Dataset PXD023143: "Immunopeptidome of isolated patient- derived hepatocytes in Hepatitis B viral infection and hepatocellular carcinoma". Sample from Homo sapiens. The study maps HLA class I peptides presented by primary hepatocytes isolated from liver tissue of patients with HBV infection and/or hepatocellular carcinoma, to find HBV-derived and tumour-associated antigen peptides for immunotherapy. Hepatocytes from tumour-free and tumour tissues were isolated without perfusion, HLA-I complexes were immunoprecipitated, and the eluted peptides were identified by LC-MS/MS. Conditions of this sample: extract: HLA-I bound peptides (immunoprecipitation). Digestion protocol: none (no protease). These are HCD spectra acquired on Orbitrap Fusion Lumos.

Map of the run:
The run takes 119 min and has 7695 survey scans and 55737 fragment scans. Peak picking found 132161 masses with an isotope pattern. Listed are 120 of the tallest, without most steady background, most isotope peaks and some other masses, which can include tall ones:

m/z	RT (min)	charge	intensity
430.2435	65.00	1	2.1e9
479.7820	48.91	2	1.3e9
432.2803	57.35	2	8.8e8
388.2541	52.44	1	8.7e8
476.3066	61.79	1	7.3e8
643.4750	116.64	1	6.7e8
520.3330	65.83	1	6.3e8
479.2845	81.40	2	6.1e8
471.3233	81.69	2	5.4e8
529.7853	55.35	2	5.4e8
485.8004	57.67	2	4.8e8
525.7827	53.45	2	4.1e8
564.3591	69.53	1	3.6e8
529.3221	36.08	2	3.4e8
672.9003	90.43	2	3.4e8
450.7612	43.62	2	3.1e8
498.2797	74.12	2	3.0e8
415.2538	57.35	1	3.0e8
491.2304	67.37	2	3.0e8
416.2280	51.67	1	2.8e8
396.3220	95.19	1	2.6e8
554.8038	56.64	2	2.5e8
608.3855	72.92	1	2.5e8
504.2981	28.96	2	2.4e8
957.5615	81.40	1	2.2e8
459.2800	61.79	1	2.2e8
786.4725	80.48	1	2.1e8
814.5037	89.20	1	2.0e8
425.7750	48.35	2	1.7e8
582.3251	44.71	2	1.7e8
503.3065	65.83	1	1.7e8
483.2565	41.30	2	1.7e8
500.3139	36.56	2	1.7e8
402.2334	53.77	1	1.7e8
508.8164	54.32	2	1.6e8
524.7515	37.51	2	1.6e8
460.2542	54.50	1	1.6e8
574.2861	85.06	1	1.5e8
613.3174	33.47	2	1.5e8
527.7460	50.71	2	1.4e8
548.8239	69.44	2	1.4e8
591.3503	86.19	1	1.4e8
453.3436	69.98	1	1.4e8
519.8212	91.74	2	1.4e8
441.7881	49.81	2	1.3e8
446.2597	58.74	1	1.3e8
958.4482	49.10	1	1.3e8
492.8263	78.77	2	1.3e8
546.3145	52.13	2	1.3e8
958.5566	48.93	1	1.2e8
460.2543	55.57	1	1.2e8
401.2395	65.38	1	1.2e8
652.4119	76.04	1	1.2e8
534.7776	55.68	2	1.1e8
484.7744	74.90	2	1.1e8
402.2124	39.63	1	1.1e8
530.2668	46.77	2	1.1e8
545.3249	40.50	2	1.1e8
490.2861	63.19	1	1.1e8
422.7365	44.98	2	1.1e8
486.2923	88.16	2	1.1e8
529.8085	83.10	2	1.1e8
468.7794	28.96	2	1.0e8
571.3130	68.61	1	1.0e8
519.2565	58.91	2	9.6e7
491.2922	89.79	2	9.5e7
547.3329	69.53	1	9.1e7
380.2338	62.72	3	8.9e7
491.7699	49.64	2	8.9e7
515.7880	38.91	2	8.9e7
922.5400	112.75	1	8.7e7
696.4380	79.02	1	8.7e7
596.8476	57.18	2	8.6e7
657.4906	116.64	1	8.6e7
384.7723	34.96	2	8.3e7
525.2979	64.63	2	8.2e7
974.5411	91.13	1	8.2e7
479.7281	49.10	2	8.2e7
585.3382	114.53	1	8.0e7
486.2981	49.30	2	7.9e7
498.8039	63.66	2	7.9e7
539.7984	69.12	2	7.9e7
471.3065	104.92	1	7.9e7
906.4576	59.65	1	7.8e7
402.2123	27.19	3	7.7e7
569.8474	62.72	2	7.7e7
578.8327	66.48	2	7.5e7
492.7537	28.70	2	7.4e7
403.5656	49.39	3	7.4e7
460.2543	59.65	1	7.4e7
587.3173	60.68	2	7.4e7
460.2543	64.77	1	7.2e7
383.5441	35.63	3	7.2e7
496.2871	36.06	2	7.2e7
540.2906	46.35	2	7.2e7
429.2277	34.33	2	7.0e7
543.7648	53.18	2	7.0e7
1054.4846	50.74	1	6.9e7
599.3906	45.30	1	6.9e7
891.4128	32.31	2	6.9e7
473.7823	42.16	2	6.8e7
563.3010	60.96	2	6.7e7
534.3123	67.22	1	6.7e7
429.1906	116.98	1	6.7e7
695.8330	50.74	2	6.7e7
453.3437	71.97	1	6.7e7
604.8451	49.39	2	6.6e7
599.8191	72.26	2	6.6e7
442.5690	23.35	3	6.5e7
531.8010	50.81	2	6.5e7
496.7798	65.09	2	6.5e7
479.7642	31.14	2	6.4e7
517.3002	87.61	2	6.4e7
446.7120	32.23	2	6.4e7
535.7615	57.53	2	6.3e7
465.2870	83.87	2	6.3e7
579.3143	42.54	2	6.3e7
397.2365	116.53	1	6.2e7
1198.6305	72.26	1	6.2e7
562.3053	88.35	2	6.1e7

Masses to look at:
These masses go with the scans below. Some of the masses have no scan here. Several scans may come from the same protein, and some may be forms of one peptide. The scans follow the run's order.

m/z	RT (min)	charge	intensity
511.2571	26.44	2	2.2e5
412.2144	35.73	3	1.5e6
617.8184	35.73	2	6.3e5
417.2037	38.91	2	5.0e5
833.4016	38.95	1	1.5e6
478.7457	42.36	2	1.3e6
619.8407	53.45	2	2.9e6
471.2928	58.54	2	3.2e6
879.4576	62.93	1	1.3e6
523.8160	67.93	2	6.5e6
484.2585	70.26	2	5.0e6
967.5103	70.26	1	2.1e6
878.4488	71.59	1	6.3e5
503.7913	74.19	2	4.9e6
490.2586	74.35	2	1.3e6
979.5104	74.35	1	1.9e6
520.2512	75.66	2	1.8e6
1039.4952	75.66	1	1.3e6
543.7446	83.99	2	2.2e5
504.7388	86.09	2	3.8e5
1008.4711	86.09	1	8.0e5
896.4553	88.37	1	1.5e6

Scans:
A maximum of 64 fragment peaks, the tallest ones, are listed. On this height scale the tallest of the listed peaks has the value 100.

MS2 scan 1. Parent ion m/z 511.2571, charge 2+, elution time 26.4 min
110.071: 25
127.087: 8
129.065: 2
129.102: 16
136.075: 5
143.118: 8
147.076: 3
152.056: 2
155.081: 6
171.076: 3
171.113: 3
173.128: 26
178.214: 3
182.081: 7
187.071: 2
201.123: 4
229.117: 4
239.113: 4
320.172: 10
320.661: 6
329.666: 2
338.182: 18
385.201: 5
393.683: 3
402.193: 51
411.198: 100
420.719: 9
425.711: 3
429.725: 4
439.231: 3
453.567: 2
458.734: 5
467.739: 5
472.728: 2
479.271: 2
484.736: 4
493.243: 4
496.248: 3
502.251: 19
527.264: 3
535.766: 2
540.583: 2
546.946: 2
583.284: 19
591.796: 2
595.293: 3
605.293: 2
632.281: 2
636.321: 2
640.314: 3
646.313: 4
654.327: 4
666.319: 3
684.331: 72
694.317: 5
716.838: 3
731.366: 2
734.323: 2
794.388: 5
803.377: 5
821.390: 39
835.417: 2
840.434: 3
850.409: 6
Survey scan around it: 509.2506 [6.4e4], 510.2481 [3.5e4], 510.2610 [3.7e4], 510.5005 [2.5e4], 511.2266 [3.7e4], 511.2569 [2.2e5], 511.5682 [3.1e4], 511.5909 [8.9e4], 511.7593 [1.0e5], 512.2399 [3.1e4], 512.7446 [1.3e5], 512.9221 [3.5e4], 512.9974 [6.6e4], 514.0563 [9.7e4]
Peptide candidates: {"SLHTSRSAY": "99%"}
From: E3 ubiquitin-protein ligase UBR4 (UBR4, Q5T4S7)
Peaks accounted for: immonium H (110.071), immonium Y (136.075), a2 (173.128), y1 (182.081), b2 (201.123), int. HT (239.113), b3-H2O (320.172), b3 (338.182), b7++ (385.201), y7-H2O++ (402.193), y7++ (411.198), b8++ (420.719), b4 (439.231), y8-H2O++ (458.734), y8++ (467.739), y4 (496.248), precursor-H2O++ (502.251), y5 (583.284), y6-H2O (666.319), y6 (684.331), y7-H2O (803.377), y7 (821.390), b8 (840.434)

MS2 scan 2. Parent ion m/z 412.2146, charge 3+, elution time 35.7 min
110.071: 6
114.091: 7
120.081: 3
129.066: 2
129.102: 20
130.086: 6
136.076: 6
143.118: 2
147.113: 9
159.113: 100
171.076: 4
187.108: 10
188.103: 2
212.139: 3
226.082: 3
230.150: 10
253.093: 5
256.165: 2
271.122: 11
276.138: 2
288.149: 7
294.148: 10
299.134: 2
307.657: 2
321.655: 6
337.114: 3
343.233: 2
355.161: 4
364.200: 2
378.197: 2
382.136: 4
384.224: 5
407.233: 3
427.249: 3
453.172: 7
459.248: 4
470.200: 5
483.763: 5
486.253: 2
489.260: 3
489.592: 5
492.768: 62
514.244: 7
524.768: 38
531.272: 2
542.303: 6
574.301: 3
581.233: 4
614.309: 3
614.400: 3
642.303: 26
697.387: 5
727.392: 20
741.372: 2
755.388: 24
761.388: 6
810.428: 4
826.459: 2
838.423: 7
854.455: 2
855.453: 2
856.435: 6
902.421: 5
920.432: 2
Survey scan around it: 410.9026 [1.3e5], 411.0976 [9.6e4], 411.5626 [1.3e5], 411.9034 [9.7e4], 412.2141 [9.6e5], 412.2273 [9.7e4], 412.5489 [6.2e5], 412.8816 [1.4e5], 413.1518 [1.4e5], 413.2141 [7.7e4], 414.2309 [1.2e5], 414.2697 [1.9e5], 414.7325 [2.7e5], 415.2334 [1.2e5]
Peptide candidates: {"SVMRPEQIM[+15.9949]K": "99%"}
From: V-type proton ATPase 16 kDa proteolipid subunit c (ATP6V0C, P27449)
Peaks accounted for: y1-H2O (129.102), y1-NH3 (130.086), y1 (147.113), a2 (159.113), b2 (187.108), y2-CH4SO (230.150), y2-H2O (276.138), y2 (294.148), y3-CH4SO (343.233), int. PEQ (355.161), y3 (407.233), y7-CH4SO++ (427.249), y7++ (459.248), y8-CH4SO++ (492.768), int. MRPE (514.244), y8++ (524.768), y9-CH4SO++ (542.303), y9++ (574.301), y6-CH4SO (697.387), y6 (761.388)

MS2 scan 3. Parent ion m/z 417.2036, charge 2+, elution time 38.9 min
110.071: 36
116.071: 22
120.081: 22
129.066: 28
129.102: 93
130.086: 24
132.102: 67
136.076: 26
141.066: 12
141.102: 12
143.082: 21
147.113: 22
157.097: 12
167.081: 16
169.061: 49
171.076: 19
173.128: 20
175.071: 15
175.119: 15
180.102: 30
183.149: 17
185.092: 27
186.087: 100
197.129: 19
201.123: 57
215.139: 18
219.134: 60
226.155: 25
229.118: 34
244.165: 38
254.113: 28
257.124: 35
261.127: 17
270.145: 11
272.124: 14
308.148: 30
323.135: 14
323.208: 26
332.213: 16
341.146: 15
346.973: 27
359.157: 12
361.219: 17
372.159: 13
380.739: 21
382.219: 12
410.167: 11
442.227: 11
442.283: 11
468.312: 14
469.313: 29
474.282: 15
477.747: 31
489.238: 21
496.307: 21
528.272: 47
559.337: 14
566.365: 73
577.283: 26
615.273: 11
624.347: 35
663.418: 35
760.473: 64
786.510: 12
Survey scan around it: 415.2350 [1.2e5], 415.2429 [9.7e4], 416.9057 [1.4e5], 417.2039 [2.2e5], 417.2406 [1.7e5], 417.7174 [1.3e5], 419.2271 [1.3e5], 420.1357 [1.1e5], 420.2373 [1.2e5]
Peptide candidates: {"GQAPSSSSL": "98%"}
From: E3 ubiquitin-protein ligase UBR4 (UBR4, Q5T4S7)
Peaks accounted for: y1 (132.102), b2-NH3 (169.061), b2 (186.087), y2-H2O (201.123), y2 (219.134), int. PSS-H2O (254.113), b3 (257.124), int. PSS (272.124), int. PSSS (359.157), y6 (577.283), b7 (615.273)

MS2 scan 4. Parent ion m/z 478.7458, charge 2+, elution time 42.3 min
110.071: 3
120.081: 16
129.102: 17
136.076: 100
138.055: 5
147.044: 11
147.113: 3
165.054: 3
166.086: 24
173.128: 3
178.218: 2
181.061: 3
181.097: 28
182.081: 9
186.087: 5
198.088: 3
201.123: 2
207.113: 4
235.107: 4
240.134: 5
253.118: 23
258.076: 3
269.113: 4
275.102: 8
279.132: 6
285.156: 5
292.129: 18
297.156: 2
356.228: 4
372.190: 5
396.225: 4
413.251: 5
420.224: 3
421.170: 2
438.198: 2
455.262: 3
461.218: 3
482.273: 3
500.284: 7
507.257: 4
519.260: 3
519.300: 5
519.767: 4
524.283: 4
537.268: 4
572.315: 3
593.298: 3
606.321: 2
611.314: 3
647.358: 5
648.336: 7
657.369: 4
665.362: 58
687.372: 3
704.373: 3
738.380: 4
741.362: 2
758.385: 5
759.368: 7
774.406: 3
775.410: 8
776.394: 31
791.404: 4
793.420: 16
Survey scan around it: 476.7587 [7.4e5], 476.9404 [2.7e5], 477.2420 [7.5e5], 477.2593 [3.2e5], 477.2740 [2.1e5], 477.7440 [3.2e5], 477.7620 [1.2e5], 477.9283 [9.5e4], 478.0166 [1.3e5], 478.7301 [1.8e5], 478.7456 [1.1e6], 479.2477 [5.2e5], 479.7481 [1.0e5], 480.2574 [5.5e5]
Peptide candidates: {"YQKVGQSF": "99%"}
From: Sorting nexin-18 (SNX18, Q96RF0)
Peaks accounted for: immonium F (120.081), immonium Y (136.076), y1 (166.086), int. GQ (186.087), y2-H2O (235.107), y2 (253.118), b2-NH3 (275.102), int. VGQ (285.156), b2 (292.129), int. QKV (356.228), int. VGQS (372.190), int. QKVG (413.251), b3 (420.224), y4-NH3 (421.170), y4 (438.198), y5-H2O (519.260), y5 (537.268), y6-NH3 (648.336), y6 (665.362), b6 (704.373), y7-H2O (775.410), y7-NH3 (776.394), b7 (791.404), y7 (793.420)

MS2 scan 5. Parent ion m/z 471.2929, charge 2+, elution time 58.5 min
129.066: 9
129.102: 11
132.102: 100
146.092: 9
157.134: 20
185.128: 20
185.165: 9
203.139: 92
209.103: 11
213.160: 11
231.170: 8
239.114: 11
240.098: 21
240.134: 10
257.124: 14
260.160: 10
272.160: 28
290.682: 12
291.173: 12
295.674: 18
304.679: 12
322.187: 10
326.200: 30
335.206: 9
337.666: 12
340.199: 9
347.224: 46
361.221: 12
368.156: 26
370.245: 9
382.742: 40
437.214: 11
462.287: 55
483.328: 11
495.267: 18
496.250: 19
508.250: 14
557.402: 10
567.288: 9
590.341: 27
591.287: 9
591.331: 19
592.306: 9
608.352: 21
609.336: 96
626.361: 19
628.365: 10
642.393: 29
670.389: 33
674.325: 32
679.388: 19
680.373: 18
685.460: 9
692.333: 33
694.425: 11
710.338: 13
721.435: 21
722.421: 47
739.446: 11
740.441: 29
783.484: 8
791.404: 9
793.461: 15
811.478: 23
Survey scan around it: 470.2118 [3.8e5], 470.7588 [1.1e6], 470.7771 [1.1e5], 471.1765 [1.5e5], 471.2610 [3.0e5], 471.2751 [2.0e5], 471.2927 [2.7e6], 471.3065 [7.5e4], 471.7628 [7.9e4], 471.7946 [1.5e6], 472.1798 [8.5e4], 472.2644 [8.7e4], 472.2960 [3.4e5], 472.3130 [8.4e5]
Peptide candidates: {"QQQKIIAL": "99%"}
From: Class E basic helix-loop-helix protein 40 (BHLHE40, O14503)
Peaks accounted for: y1 (132.102), y2-H2O (185.128), y2 (203.139), b2-H2O (239.114), b2-NH3 (240.098), b2 (257.124), b5-H2O++ (304.679), b6-H2O++ (361.221), b3-NH3 (368.156), int. QKI (370.245), precursor-H2O++ (462.287), int. QKII (483.328), b4-H2O (495.267), b4-NH3 (496.250), y5 (557.402), b5-H2O (608.352), b5-NH3 (609.336), b5 (626.361), y6 (685.460), b6-H2O (721.435), b6-NH3 (722.421), b6 (739.446), b7-NH3 (793.461)

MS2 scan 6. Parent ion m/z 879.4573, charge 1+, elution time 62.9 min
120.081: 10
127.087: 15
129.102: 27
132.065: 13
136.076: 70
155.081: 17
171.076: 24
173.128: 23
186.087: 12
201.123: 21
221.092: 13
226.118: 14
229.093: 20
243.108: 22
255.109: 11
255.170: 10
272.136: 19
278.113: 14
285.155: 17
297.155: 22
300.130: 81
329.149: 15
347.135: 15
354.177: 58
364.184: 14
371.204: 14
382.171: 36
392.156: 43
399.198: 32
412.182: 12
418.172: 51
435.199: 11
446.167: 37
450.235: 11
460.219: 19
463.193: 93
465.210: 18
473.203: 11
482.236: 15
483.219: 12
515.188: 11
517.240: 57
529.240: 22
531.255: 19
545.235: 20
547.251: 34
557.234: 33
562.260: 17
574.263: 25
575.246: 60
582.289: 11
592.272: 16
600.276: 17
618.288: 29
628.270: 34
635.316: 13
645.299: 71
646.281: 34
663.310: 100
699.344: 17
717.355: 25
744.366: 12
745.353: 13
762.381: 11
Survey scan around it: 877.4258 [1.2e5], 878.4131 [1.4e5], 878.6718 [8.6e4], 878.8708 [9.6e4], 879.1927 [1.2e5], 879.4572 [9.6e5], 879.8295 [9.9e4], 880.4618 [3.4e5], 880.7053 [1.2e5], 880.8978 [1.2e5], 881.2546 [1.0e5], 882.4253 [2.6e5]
Peptide candidates: {"SLYGGNAVV": "99%"}
From: Renin receptor (ATP6AP2, O75787)
Peaks accounted for: immonium Y (136.076), a2 (173.128), b2 (201.123), int. GGN (229.093), int. GNA (243.108), int. YGG (278.113), int. NAV (285.155), int. GGNA (300.130), b3 (364.184), int. YGGN (392.156), b5-H2O (460.219), b6-H2O (574.263), b6-NH3 (575.246), b6 (592.272), a7 (635.316), b7-H2O (645.299), b7-NH3 (646.281), b7 (663.310), b8-H2O (744.366), b8-NH3 (745.353), b8 (762.381)

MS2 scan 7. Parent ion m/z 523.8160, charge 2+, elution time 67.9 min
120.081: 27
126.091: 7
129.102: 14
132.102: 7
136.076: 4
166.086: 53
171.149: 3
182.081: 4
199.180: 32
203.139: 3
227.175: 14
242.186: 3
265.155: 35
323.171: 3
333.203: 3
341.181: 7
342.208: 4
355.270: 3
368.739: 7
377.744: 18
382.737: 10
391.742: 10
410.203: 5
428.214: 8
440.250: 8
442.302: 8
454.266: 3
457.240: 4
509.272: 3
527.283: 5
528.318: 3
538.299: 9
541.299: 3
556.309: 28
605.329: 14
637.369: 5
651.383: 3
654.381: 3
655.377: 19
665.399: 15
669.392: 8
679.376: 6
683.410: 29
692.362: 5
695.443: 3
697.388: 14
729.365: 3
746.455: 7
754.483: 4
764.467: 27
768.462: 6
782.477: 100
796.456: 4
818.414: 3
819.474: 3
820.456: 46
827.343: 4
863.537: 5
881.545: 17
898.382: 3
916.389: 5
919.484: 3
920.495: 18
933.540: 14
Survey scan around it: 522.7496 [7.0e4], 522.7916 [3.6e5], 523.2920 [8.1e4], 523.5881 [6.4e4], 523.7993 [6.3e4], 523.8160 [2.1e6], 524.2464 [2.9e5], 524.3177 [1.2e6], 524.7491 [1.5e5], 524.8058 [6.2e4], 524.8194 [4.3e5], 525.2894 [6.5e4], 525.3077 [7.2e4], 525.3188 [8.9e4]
Peptide candidates: {"ILKSPGSVVF": "99%"}
From: Renin receptor (ATP6AP2, O75787)
Peaks accounted for: immonium F (120.081), y1 (166.086), a2 (199.180), b2 (227.175), int. LK (242.186), y2 (265.155), b7-H2O++ (333.203), int. PGSV (341.181), b7++ (342.208), b3 (355.270), b8-H2O++ (382.737), b8++ (391.742), int. PGSVV (440.250), b4 (442.302), y6 (605.329), b7-H2O (665.399), b7 (683.410), y7 (692.362), a8 (754.483), b8-H2O (764.467), b8 (782.477), y8 (820.456), b9-H2O (863.537), b9 (881.545), y9 (933.540)

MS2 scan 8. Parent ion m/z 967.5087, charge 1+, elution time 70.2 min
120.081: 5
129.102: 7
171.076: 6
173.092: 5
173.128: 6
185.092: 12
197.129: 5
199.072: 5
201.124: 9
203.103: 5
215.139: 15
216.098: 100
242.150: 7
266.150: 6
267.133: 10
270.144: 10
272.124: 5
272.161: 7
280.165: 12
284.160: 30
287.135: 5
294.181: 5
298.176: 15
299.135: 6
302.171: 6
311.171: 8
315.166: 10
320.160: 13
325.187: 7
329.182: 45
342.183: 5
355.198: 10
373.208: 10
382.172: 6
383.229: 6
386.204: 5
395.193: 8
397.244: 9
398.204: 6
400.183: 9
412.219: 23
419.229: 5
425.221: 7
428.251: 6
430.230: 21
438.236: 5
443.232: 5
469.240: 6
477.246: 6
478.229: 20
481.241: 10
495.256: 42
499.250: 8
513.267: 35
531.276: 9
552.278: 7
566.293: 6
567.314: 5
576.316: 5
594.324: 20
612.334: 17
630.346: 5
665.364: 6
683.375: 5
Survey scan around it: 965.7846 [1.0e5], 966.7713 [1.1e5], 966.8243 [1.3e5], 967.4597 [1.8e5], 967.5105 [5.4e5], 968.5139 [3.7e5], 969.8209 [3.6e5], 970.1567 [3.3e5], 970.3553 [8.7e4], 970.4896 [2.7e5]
Peptide candidates: {"SQITTVATF": "99%"}
From: Di-N-acetylchitobiase (CTBS, Q01459)
Peaks accounted for: immonium F (120.081), b2 (216.098), y2 (267.133), int. TVA (272.161), int. TTV-H2O (284.160), int. TTV (302.171), y3-H2O (320.160), b3 (329.182), int. TTVA (373.208), b4-H2O (412.219), y4-H2O (419.229), b4 (430.230), b5-H2O (513.267), b5 (531.276), b6-H2O (612.334), b6 (630.346), b7-H2O (683.375)

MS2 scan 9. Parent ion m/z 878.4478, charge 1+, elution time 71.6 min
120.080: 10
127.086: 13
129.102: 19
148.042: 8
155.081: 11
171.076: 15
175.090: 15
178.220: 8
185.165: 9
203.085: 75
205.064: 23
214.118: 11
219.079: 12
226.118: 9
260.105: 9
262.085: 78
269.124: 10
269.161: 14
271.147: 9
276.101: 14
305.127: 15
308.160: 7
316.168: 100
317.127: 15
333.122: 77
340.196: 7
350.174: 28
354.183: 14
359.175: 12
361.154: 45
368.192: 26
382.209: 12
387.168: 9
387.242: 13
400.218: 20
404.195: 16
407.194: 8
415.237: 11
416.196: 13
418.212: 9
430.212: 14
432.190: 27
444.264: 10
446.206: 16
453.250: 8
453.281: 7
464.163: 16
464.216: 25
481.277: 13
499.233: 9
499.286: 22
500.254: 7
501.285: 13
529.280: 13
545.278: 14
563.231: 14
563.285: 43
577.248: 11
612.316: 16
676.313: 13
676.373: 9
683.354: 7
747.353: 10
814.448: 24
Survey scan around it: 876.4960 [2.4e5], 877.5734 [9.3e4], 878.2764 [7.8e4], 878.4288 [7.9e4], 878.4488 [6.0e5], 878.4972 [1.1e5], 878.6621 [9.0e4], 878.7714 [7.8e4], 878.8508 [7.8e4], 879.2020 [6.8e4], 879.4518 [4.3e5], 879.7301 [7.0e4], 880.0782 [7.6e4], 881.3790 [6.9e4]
Peptide candidates: {"MAIVGGM[+15.9949]AL": "99%"}
From: Mitochondrial fission 1 protein (FIS1, Q9Y3D6)
Peaks accounted for: a2 (175.090), b2 (203.085), int. VGG (214.118), int. GGM[+15.9949] (262.085), int. GM[+15.9949]A (276.101), b3 (316.168), int. GGM[+15.9949]A (333.122), y3 (350.174), int. VGGM[+15.9949] (361.154), a4 (387.242), y5-CH4SO (400.218), y4 (407.194), b4 (415.237), y5 (464.216), y6-CH4SO (499.286), a6 (501.285), b6 (529.280), y6 (563.285), b7-CH4SO (612.316), b7 (676.313), y7 (676.373), b8-CH4SO (683.354), b8 (747.353), precursor-CH4SO (814.448)

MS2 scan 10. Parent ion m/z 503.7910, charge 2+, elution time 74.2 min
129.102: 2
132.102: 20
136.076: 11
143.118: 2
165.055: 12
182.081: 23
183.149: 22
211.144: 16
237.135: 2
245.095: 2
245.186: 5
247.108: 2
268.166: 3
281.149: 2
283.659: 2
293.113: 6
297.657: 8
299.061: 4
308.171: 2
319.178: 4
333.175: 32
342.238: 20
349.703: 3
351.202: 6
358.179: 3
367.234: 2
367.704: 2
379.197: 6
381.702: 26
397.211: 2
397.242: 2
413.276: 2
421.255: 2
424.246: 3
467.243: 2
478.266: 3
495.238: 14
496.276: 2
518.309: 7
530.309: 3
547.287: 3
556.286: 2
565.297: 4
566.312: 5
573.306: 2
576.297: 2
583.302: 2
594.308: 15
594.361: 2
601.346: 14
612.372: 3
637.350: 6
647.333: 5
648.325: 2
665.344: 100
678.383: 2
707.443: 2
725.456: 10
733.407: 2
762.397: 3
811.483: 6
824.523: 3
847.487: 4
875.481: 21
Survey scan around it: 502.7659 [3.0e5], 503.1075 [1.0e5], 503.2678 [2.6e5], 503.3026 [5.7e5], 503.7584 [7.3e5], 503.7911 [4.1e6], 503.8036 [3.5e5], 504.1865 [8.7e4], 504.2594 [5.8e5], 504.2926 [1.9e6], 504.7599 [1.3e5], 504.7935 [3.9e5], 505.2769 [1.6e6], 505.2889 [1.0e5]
Peptide candidates: {"M[+15.9949]PLHVAPLL": "99%"}
From: COUP transcription factor 2 (NR2F2, P24468) (or a close relative)
Peaks accounted for: y1 (132.102), int. PL-CO (183.149), int. PL (211.144), int. HV (237.135), b2 (245.095), y2 (245.186), int. VAP (268.166), b5++ (297.657), int. HVA (308.171), b6++ (333.175), y3 (342.238), b3 (358.179), b7++ (381.702), y4 (413.276), int. LHVA (421.255), a4 (467.243), b4 (495.238), int. PLHVA (518.309), b5-CH4SO (530.309), a5 (566.312), b5-H2O (576.297), b5 (594.308), b6-CH4SO (601.346), a6 (637.350), b6-H2O (647.333), b6 (665.344), b7 (762.397), b8-CH4SO (811.483), a8 (847.487), b8 (875.481)

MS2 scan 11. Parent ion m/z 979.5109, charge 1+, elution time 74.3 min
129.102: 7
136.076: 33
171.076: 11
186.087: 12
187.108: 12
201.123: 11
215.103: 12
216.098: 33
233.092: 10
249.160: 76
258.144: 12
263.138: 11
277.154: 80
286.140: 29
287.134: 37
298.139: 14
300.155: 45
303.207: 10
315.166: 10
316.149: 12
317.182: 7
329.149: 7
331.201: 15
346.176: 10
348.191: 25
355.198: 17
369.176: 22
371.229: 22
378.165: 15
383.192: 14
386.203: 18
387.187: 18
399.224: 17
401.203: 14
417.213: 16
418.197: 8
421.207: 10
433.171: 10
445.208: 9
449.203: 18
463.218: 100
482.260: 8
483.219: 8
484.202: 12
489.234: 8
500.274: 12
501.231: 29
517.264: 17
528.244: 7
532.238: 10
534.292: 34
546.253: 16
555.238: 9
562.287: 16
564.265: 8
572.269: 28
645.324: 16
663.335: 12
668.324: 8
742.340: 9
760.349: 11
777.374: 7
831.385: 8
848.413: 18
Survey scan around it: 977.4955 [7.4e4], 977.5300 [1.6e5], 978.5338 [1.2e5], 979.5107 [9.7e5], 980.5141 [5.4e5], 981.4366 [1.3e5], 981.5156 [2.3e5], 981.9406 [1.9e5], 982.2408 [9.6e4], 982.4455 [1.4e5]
Peptide candidates: {"YLADVTNAL": "99%"}
From: E3 ubiquitin-protein ligase UBR4 (UBR4, Q5T4S7)
Peaks accounted for: immonium Y (136.076), a2 (249.160), b2 (277.154), int. ADV (286.140), int. TNA (287.134), int. DVT-H2O (298.139), int. LAD (300.155), int. VTN (315.166), int. DVT (316.149), y3 (317.182), b3 (348.191), int. VTNA (386.203), int. ADVT (387.187), int. LADV (399.224), y4-NH3 (401.203), b4-H2O (445.208), b4 (463.218), y5-NH3 (500.274), a5 (534.292), b5 (562.287), b6-H2O (645.324), b6 (663.335), b7-NH3 (760.349), b7 (777.374), b8-NH3 (831.385), b8 (848.413)

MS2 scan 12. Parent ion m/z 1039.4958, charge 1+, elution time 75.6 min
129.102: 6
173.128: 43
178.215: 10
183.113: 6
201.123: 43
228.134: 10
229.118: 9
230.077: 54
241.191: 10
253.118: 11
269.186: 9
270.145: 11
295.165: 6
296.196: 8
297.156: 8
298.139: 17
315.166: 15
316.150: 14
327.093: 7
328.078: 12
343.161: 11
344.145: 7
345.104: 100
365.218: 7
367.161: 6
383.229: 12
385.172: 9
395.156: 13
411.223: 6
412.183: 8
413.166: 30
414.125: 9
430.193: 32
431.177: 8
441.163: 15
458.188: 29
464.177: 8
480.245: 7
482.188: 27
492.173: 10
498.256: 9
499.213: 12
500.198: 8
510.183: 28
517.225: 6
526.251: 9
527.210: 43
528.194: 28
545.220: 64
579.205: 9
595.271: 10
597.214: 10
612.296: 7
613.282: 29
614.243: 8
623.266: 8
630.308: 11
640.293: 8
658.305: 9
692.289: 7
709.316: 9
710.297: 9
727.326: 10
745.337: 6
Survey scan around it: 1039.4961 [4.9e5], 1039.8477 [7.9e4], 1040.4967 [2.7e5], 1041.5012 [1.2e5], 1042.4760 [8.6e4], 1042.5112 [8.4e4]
Peptide candidates: {"SLNDDISLY": "99%"}
From: V-type proton ATPase 16 kDa proteolipid subunit c (ATP6V0C, P27449)
Peaks accounted for: a2 (173.128), b2 (201.123), y2 (295.165), int. DIS-H2O (298.139), b3 (315.166), int. DIS (316.150), int. LND (343.161), int. DDI (344.145), int. NDD (345.104), b4-H2O (412.183), b4-NH3 (413.166), b4 (430.193), int. DDIS (431.177), int. LNDD (458.188), a5 (517.225), b5-H2O (527.210), b5-NH3 (528.194), b5 (545.220), a6 (630.308), b6-H2O (640.293), b6 (658.305), b7-H2O (727.326), b7 (745.337)

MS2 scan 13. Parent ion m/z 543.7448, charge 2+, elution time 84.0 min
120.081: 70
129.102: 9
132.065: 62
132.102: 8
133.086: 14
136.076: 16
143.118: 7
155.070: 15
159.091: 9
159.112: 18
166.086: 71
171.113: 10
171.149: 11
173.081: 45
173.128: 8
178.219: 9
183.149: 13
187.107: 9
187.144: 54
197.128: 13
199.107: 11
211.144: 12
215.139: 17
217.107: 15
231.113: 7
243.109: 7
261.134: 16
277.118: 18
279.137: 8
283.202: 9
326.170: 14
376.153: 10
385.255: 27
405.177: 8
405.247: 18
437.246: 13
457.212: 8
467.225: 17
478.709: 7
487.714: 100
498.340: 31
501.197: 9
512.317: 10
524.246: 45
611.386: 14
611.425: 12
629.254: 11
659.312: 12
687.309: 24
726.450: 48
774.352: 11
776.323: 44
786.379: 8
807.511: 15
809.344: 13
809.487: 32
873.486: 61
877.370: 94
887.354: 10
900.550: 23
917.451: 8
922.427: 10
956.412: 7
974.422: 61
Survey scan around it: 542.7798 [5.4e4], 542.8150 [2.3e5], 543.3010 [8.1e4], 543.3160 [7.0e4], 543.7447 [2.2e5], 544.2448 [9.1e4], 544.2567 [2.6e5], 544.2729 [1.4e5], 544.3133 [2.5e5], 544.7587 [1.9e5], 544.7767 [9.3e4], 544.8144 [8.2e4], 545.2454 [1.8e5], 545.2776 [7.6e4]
Peptide candidates: {"MPVETFSEF": "90%"}
From: E3 ubiquitin-protein ligase UBR4 (UBR4, Q5T4S7)
Peaks accounted for: immonium F (120.081), y1 (166.086), y2-H2O (277.118), b4 (457.212), b6-H2O (687.309), b7-H2O (774.352)

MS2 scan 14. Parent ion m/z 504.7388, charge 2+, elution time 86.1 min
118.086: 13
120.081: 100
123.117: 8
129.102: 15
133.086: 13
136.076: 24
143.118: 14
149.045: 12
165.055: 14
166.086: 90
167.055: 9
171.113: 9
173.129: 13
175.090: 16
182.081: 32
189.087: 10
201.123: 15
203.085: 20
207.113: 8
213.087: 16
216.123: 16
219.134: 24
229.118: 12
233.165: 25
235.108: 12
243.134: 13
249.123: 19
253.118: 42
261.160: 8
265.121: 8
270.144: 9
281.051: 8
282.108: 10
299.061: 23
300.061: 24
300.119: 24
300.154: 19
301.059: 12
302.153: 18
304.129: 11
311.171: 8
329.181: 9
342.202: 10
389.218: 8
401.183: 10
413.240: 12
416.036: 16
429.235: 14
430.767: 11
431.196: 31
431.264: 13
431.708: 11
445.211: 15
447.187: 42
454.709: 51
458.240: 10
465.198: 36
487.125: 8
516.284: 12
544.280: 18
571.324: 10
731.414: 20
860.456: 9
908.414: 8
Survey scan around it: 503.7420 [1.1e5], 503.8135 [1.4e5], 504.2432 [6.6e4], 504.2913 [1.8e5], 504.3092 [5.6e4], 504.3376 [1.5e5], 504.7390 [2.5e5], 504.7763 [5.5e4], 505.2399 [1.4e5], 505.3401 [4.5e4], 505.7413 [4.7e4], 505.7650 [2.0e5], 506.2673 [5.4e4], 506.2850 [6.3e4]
Peptide candidates: {"MAVELPDSF": "99%"}
From: Beta-adrenergic receptor kinase 1 (GRK2, P25098)
Peaks accounted for: immonium F (120.081), y1 (166.086), a2 (175.090), b2 (203.085), y2-H2O (235.108), y2 (253.118), int. PDS-H2O (282.108), int. PDS (300.119), int. AVE (300.154), b3 (302.153), int. VEL (342.202), int. AVEL (413.240), b4 (431.196), y4-H2O (447.187), y4 (465.198), a5 (516.284), b5 (544.280)

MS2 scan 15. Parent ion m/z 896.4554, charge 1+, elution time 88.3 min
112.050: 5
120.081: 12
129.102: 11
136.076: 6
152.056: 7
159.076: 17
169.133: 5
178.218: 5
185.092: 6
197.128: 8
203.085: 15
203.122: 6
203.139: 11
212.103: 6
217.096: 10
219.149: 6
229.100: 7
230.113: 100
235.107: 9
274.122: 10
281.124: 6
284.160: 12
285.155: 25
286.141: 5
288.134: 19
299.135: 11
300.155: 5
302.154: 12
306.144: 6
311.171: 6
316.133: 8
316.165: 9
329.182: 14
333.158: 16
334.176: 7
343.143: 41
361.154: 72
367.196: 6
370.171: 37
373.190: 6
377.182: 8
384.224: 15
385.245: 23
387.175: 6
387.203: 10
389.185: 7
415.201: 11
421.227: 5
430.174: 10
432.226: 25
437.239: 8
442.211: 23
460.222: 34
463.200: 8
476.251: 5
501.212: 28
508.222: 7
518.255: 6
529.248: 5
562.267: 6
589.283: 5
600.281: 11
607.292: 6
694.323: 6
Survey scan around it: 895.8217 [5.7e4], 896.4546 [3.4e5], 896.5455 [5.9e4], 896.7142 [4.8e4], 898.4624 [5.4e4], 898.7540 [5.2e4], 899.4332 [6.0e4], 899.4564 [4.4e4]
Peptide candidates: {"SAAMVFSAL": "99%"}
From: V-type proton ATPase 16 kDa proteolipid subunit c (ATP6V0C, P27449)
Peaks accounted for: immonium F (120.081), b2 (159.076), y2 (203.139), b3 (230.113), int. AAM (274.122), int. FSA-H2O (288.134), int. AMV (302.154), int. FSA (306.144), int. VFS-H2O (316.165), a4 (333.158), int. VFS (334.176), b4-H2O (343.143), b4 (361.154), int. AAMV (373.190), a5 (432.226), y4 (437.239), b5-H2O (442.211), b5 (460.222), b6-H2O (589.283), b6 (607.292), b7 (694.323)

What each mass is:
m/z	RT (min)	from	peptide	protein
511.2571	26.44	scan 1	SLHTSRSAY	UBR4
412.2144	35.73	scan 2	SVMRPEQIM[+15.9949]K	ATP6V0C
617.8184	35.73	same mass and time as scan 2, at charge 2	SVMRPEQIM[+15.9949]K	ATP6V0C
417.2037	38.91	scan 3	GQAPSSSSL	UBR4
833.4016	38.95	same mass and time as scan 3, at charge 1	GQAPSSSSL	UBR4
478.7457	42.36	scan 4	YQKVGQSF	SNX18
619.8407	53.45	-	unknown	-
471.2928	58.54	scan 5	QQQKIIAL	BHLHE40
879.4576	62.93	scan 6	SLYGGNAVV	ATP6AP2
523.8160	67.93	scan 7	ILKSPGSVVF	ATP6AP2
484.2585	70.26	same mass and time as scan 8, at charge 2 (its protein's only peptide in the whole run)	SQITTVATF	CTBS (rests on one peptide)
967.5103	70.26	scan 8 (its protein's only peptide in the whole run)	SQITTVATF	CTBS (rests on one peptide)
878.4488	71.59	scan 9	MAIVGGM[+15.9949]AL	FIS1
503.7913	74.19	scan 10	M[+15.9949]PLHVAPLL	NR2F2 (or a close relative)
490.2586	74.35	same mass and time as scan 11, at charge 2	YLADVTNAL	UBR4
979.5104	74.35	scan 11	YLADVTNAL	UBR4
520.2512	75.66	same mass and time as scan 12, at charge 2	SLNDDISLY	ATP6V0C
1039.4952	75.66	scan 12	SLNDDISLY	ATP6V0C
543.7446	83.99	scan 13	MPVETFSEF	UBR4
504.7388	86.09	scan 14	MAVELPDSF	GRK2
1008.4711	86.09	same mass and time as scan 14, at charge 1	MAVELPDSF	GRK2
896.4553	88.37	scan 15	SAAMVFSAL	ATP6V0C

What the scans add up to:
- Scans 1, 3, 11 and 13: 4 peptides of E3 ubiquitin-protein ligase UBR4 (UBR4, Q5T4S7). These scans cover residues 1602-1610, 2531-2539, 2845-2853 and 5150-5158 of its 5183 residues.
- Scans 2, 12 and 15: 3 peptides of V-type proton ATPase 16 kDa proteolipid subunit c (ATP6V0C, P27449). These scans cover residues 20-28, 45-54 and 79-87 of its 155 residues.
- Scans 6 and 7: 2 peptides of Renin receptor (ATP6AP2, O75787). These scans cover residues 21-30 and 253-261 of its 350 residues.